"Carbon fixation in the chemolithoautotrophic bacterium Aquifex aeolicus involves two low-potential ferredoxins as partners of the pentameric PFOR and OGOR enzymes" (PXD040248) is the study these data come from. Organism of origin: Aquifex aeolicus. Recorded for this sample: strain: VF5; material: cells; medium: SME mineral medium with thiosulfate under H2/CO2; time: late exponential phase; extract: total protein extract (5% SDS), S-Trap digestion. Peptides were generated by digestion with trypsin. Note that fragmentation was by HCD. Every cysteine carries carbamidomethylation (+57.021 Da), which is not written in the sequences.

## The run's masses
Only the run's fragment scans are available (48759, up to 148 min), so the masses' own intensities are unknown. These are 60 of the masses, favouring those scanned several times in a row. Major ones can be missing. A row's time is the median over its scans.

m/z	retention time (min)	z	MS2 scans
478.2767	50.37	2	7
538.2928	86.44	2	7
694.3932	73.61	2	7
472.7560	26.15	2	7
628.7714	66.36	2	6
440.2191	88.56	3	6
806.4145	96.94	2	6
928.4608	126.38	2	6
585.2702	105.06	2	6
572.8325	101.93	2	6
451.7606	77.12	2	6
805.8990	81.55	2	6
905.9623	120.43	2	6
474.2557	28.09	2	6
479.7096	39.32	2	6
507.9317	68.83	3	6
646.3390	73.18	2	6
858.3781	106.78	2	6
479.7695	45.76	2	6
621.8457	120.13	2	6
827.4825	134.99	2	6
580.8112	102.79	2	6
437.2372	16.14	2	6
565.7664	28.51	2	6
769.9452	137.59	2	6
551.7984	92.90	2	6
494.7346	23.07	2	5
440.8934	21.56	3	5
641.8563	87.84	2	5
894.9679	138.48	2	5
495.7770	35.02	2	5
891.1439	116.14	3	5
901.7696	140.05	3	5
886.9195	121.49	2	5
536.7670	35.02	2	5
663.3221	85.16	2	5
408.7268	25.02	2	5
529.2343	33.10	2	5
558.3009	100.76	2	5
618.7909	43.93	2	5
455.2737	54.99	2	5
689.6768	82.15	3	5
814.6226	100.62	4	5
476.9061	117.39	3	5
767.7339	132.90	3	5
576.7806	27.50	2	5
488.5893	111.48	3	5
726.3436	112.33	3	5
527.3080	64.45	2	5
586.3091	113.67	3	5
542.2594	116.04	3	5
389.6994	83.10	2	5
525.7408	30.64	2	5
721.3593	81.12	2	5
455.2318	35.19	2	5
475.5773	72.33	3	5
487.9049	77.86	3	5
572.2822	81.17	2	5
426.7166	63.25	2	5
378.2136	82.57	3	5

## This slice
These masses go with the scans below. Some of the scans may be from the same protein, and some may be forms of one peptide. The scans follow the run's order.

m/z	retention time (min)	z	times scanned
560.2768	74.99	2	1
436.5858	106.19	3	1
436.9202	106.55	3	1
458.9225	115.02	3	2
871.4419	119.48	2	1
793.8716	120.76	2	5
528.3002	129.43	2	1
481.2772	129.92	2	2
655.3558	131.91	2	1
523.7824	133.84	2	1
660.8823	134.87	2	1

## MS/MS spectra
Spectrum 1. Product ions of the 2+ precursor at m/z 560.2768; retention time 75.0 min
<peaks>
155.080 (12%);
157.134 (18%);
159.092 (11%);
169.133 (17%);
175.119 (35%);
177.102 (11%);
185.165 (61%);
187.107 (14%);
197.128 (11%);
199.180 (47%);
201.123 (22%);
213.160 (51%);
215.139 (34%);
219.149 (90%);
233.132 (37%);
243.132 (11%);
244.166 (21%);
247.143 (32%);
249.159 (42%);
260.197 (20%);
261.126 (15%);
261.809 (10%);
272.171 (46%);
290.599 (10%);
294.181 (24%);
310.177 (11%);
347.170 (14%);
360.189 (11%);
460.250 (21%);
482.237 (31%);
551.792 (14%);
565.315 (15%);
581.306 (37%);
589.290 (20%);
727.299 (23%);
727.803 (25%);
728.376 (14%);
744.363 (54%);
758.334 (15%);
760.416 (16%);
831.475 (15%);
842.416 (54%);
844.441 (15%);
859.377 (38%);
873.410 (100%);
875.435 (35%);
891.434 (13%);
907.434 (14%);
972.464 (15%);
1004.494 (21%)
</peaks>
Sequences that fit:
- FVEYVYSGR (confidence 99%)
Peak annotations: 175.119: y1, 482.237: y4, 581.306: y5, 744.363: y6, 873.410: y7, 972.464: y8, 247.143: b2, 219.149: a2

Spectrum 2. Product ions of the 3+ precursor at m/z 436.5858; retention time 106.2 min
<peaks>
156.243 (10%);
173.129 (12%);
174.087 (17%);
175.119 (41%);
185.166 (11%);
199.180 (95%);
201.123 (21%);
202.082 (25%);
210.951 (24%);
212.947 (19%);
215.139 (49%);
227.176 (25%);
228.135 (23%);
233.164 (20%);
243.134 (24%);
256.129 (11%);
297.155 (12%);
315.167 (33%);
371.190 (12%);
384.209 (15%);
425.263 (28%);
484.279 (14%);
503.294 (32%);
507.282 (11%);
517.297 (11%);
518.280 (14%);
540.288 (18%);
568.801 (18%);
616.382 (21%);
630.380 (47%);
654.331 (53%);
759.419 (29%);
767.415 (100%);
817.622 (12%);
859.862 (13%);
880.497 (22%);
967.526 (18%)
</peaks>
Sequences that fit:
- LLNSILNDIHR (confidence 99%)
Peak annotations: 175.119: y1, 425.263: y3, 540.288: y4, 654.331: y5, 767.415: y6, 384.209: y6++, 880.497: y7, 967.526: y8, 227.176: b2, 199.180: a2, 173.129: internal-SI-CO, 174.087: internal-NS-CO, 201.123: internal-SI, 202.082: internal-NS, 228.135: internal-LN, 297.155: internal-LNS-H2O, 315.167: internal-LNS

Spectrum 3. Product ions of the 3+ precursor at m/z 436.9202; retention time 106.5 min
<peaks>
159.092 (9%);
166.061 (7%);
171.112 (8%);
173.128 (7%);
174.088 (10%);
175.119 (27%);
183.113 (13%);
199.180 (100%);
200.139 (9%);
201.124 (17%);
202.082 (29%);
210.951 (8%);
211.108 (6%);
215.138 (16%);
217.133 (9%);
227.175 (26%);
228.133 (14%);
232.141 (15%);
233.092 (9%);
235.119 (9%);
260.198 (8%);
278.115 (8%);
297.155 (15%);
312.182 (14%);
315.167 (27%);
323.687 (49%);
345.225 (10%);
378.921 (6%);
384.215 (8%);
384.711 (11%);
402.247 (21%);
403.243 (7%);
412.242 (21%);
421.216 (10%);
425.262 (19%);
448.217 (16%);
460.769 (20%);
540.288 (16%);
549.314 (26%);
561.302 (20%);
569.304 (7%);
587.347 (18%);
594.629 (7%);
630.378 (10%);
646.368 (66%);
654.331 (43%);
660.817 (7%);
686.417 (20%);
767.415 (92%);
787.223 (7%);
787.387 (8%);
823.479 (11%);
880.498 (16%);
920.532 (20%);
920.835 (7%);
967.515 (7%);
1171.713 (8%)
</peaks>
Sequences that fit:
- LLNSILNDIHR via the M+1 peak (confidence 99%)
Peak annotations: 175.119: y1, 425.262: y3, 540.288: y4, 654.331: y5, 767.415: y6, 384.215: y6++, 880.498: y7, 227.175: b2, 199.180: a2, 297.155: internal-LNS-H2O, 315.167: internal-LNS

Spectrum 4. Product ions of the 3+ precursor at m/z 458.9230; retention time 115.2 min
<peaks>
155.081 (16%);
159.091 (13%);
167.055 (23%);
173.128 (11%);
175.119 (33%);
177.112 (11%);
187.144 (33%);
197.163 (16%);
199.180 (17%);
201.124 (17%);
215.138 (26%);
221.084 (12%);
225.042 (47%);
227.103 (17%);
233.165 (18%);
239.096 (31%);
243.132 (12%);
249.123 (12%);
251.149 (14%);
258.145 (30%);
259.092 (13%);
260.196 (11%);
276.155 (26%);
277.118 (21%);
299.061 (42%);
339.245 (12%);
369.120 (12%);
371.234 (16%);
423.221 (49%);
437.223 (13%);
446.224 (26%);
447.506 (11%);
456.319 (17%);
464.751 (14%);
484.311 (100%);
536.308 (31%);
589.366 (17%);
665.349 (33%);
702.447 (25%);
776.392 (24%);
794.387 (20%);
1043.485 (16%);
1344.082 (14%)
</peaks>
Sequences that fit:
- KLELPEELFEK (confidence 99%)
Peak annotations: 276.155: y2, 423.221: y3, 536.308: y4, 665.349: y5, 794.387: y6, 446.224: y7++, 371.234: b3, 484.311: b4, 258.145: y2-H2O, 776.392: y6-H2O, 437.223: y7-H2O++, 177.112: b3-H2O++, 456.319: a4

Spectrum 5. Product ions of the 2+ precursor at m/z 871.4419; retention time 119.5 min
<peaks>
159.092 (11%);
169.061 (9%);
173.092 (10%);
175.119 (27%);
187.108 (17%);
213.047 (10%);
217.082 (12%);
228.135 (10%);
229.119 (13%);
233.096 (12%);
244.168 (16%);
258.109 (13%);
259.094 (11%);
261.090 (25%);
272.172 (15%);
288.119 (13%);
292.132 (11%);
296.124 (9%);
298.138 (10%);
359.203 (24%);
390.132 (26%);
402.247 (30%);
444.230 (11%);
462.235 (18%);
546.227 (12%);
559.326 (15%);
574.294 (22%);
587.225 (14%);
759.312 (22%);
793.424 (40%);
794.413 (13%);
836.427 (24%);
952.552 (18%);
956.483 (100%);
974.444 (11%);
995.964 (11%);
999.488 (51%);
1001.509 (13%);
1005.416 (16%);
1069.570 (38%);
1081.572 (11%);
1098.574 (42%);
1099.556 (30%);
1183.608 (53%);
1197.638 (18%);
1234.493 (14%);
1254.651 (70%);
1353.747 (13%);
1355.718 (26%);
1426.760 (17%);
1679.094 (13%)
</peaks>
Sequences that fit:
- VSEATANIYSFSISPR (confidence 99%)
Peak annotations: 175.119: y1, 272.172: y2, 359.203: y3, 559.326: y5, 793.424: y7, 956.483: y8, 1069.570: y9, 1183.608: y10, 1254.651: y11, 1355.718: y12, 1426.760: y13, 187.108: b2, 298.138: b3-H2O, 173.092: internal-AT, 217.082: internal-SE, 228.135: internal-NI, 288.119: internal-SEA, 462.235: internal-ANIY

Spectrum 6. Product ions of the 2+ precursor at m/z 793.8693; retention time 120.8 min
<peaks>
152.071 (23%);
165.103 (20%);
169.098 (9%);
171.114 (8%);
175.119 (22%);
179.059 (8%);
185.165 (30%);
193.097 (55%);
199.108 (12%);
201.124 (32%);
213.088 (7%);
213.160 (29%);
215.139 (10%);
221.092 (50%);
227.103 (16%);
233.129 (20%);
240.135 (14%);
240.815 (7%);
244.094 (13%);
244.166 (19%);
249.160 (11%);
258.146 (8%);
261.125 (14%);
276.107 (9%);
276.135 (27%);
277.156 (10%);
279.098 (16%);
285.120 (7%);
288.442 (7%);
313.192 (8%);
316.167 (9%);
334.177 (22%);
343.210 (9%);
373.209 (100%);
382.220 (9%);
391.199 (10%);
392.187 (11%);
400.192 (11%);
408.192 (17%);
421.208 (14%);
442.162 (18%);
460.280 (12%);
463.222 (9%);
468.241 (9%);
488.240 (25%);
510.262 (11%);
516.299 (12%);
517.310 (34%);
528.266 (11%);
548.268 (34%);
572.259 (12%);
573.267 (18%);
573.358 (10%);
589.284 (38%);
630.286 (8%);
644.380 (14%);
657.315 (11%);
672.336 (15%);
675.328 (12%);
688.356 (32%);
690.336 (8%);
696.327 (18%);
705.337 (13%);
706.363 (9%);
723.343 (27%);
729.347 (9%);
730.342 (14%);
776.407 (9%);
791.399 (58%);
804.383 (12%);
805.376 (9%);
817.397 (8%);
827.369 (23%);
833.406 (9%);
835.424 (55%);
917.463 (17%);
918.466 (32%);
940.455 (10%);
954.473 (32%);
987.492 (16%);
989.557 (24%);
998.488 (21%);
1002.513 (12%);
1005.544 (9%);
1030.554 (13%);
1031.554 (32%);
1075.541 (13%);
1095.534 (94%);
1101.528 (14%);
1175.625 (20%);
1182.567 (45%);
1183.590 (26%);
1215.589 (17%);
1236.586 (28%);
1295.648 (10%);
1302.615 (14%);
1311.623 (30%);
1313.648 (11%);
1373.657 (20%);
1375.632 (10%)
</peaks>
Sequences that fit:
- FQEELIMGESFEK (confidence 90%)
Peak annotations: 510.262: y4, 696.327: y6, 827.369: y7, 940.455: y8, 1182.567: y10, 1311.623: y11, 276.135: b2, 258.146: y2-H2O, 630.286: b5-NH3

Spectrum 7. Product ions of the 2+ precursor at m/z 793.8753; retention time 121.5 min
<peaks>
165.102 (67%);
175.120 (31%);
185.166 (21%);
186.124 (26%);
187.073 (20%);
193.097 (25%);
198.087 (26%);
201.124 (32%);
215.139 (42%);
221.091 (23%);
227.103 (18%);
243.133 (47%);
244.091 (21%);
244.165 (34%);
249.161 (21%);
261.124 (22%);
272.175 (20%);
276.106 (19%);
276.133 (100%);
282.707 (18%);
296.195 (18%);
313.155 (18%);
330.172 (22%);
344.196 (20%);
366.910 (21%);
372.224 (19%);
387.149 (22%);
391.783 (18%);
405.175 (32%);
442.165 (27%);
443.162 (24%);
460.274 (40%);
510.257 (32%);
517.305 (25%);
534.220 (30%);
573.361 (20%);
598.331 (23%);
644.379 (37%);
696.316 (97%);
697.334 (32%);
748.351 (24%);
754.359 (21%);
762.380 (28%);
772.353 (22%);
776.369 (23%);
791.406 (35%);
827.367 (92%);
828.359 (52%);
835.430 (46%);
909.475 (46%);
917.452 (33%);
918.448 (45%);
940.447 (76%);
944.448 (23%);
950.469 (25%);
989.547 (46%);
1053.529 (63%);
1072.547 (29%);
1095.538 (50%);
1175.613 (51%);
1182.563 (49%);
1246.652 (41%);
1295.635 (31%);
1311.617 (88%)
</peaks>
The same precursor as scan 6. Recurring here: that scan's b2, y4, y6, y7, y8 and y10.
Sequences that fit:
- FQEELIMGESFEK (confidence 99%)
Peak annotations: 510.257: y4, 696.316: y6, 827.367: y7, 940.447: y8, 1053.529: y9, 1182.563: y10, 276.133: b2, 405.175: b3, 534.220: b4, 1311.617: b11, 387.149: internal-QEE

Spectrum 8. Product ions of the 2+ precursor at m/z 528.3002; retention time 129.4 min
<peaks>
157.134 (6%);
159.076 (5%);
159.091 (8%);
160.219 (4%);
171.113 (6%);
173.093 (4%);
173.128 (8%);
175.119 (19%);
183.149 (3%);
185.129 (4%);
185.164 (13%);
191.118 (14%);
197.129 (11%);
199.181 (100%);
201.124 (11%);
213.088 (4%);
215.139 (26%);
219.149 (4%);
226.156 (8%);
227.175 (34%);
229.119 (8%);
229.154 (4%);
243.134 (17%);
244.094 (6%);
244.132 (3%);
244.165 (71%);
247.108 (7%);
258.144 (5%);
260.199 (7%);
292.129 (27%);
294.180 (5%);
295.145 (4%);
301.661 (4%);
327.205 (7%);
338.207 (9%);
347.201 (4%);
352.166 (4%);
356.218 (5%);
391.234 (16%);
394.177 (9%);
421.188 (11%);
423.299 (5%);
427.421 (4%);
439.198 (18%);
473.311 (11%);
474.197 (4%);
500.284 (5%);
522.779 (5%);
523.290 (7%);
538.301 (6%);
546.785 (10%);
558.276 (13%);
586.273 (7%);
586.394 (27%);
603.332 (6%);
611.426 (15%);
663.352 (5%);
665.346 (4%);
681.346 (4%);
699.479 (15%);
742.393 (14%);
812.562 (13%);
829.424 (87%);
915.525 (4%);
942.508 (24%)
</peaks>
Sequences that fit:
- ILSGFFFPK (confidence 99%)
Peak annotations: 244.165: y2, 391.234: y3, 538.301: y4, 742.393: y6, 829.424: y7, 942.508: y8, 227.175: b2, 226.156: y2-H2O, 500.284: b5-H2O, 199.181: a2, 173.128: internal-LS-CO, 201.124: internal-LS, 258.144: internal-LSG, 292.129: internal-SGF, 295.145: internal-FF, 352.166: internal-GFF, 439.198: internal-SGFF

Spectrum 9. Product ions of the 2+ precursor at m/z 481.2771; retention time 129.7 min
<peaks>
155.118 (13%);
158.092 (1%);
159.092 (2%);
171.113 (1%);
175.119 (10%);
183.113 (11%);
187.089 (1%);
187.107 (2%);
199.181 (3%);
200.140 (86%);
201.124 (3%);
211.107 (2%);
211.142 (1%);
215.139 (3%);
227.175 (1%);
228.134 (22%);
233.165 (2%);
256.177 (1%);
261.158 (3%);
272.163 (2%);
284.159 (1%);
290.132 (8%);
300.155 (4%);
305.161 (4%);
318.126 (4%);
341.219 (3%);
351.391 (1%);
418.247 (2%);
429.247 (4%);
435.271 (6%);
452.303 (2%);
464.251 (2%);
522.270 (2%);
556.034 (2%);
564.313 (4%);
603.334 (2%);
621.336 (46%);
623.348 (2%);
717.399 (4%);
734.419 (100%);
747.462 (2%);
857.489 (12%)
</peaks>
Sequences that fit:
- NILGELFR (confidence 99%)
Peak annotations: 175.119: y1, 435.271: y3, 564.313: y4, 621.336: y5, 734.419: y6, 228.134: b2, 341.219: b3, 158.092: y1-NH3, 305.161: y2-NH3, 418.247: y3-NH3, 717.399: y6-NH3, 211.107: b2-NH3, 200.140: a2, 171.113: internal-LG, 199.181: internal-IL-CO, 227.175: internal-IL, 233.165: internal-LF-CO, 261.158: internal-LF, 300.155: internal-LGE

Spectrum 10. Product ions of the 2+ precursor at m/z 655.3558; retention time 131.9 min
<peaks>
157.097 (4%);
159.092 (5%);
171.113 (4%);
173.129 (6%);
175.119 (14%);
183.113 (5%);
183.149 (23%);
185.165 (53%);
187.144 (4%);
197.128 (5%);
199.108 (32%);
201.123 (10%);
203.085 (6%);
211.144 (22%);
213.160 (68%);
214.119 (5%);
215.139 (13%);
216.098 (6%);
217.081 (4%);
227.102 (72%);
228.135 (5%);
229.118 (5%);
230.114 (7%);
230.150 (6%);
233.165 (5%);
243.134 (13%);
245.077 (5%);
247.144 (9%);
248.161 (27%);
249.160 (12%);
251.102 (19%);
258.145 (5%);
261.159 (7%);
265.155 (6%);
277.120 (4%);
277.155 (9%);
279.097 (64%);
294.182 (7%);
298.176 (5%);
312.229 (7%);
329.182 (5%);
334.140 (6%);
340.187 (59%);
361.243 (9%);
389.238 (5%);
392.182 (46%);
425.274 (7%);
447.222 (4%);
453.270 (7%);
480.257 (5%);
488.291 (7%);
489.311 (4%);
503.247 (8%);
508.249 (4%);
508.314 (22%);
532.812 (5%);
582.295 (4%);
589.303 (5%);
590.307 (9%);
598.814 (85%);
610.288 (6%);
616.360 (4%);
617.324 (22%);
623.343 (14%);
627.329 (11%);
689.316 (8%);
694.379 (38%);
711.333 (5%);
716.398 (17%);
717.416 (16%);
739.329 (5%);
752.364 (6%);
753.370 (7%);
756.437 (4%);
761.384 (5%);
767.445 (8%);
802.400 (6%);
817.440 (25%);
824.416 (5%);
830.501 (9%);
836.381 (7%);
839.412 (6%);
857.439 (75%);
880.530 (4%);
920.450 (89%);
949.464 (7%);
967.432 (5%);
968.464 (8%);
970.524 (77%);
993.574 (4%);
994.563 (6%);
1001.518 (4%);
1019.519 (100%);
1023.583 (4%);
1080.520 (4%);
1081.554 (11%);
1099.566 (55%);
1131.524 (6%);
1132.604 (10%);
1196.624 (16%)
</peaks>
Sequences that fit:
- LPELYADFLTK (confidence 99%)
Peak annotations: 248.161: y2, 361.243: y3, 508.314: y4, 623.343: y5, 694.379: y6, 857.439: y7, 970.524: y8, 1099.566: y9, 1196.624: y10, 598.814: y10++, 211.144: b2, 340.187: b3, 453.270: b4, 802.400: b7, 949.464: b8, 230.150: y2-H2O, 1081.554: y9-H2O, 590.307: y10-NH3++, 183.149: a2, 425.274: a4, 334.140: internal-ADF, 447.222: internal-ADFL, 503.247: internal-PELY, 689.316: internal-PELYAD
Looks chimeric with: KPTFDYSQYLTQVLEK (3+), giving 389.238: y3, 589.303: b5, 717.416: y6, 752.364: b6, 830.501: y7

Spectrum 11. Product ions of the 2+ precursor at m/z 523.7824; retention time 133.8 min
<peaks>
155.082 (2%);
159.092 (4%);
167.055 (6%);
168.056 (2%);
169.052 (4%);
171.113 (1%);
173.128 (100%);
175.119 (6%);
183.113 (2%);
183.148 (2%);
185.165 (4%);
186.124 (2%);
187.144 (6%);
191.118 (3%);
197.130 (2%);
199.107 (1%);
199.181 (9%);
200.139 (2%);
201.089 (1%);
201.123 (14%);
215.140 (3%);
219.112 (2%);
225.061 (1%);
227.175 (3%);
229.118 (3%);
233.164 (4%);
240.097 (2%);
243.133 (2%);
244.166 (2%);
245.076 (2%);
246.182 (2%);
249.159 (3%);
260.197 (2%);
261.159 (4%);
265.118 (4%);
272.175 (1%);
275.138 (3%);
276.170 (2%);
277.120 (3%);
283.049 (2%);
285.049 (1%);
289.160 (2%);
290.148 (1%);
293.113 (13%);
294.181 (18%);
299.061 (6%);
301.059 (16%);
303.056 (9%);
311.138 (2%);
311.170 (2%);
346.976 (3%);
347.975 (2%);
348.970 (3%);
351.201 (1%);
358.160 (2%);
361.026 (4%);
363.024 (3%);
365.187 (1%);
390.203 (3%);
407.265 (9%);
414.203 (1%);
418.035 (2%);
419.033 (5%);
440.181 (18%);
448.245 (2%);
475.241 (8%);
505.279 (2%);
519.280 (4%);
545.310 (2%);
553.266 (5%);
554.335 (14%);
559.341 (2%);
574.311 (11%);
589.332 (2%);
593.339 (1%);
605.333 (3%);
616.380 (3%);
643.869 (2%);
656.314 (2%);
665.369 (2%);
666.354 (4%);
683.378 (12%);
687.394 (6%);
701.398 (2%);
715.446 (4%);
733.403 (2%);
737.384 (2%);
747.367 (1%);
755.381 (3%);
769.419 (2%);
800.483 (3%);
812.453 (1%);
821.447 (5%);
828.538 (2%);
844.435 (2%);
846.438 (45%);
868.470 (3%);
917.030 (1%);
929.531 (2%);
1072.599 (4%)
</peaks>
Sequences that fit:
- SLYEFLFK (confidence 99%)
Peak annotations: 294.181: y2, 407.265: y3, 554.335: y4, 683.378: y5, 846.438: y6, 201.123: b2, 276.170: y2-H2O, 665.369: y5-H2O, 666.354: y5-NH3, 183.113: b2-H2O, 173.128: a2, 233.164: internal-FL-CO, 261.159: internal-FL, 265.118: internal-YE-CO, 277.120: internal-EF, 293.113: internal-YE, 390.203: internal-EFL, 440.181: internal-YEF, 553.266: internal-LYEF
Looks chimeric with: LIEQGVELIVWNR (3+), giving 175.119: y1, 227.175: b2, 289.160: y2, 475.241: y3, 574.311: y4, 687.394: y5, 800.483: y6

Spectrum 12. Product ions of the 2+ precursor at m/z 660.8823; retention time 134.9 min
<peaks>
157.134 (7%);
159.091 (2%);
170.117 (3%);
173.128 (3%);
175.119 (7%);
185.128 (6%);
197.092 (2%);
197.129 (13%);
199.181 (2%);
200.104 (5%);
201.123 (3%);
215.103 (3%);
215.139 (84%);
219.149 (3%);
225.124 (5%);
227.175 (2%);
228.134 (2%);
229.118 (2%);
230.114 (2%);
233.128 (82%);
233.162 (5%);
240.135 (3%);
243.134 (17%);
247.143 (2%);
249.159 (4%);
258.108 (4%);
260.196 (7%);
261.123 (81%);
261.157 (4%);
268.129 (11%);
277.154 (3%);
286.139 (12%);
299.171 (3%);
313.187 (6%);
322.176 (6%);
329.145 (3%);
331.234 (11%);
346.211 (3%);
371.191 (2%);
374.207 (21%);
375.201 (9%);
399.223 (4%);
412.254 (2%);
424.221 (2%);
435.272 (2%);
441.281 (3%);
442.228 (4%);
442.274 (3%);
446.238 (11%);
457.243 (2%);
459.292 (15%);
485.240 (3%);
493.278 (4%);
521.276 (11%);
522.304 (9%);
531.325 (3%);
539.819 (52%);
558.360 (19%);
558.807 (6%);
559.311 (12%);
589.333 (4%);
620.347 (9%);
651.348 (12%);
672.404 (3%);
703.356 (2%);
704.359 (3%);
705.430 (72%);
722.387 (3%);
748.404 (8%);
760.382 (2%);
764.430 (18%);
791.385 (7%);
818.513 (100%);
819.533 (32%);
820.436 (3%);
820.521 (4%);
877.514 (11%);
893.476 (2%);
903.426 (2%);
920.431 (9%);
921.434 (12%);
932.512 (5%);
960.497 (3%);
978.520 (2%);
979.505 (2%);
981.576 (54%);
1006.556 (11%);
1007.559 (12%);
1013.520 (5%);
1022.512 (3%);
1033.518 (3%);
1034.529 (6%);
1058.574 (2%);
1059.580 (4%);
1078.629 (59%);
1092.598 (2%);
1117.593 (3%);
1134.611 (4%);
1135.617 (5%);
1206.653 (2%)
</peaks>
Sequences that fit:
- EIPYIFVQALK (confidence 99%)
Peak annotations: 260.196: y2, 331.234: y3, 459.292: y4, 558.360: y5, 705.430: y6, 818.513: y7, 981.576: y8, 1078.629: y9, 539.819: y9++, 243.134: b2, 441.281: y4-H2O, 225.124: b2-H2O, 322.176: b3-H2O, 485.240: b4-H2O, 215.139: a2, 200.104: internal-QA, 219.149: internal-FV-CO, 228.134: internal-VQ, 233.128: internal-PY-CO, 247.143: internal-FV, 249.159: internal-YI-CO, 261.123: internal-PY, 277.154: internal-YI, 299.171: internal-VQA, 374.207: internal-IPY, 375.201: internal-FVQ, 412.254: internal-VQAL, 424.221: internal-YIF, 446.238: internal-FVQA, 521.276: internal-PYIF, 620.347: internal-PYIFV, 748.404: internal-PYIFVQ
Looks chimeric with: LAQEILESFIR (2+), giving 175.119: y1, 185.128: b2, 313.187: b3, 435.272: y3, 442.228: b4, 522.304: y4, 651.348: y5, 764.430: y6, 877.514: y7, 1006.556: y8, 1134.611: y9

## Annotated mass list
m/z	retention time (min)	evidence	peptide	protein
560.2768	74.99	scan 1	FVEYVYSGR	aq_372
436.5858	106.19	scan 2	LLNSILNDIHR	aq_372
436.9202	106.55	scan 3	LLNSILNDIHR via the M+1 peak	aq_372
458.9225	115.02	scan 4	KLELPEELFEK	aq_372
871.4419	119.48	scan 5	VSEATANIYSFSISPR	aq_372
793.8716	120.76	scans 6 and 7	FQEELIMGESFEK	aq_372
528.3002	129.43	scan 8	ILSGFFFPK	aq_372
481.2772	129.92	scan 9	NILGELFR	aq_372
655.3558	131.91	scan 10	LPELYADFLTK	aq_372
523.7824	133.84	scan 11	SLYEFLFK	aq_372
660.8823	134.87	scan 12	EIPYIFVQALK	aq_372

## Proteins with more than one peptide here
- Scans 1, 2, 3, 4, 5, 6, 7, 8, 9, 10, 11 and 12: 10 peptides of Uncharacterized protein aq_372 (aq_372, O66695). These scans cover residues 39-60, 124-134, 280-287, 315-330, 353-378, 411-423 and 485-495 of its 531 residues.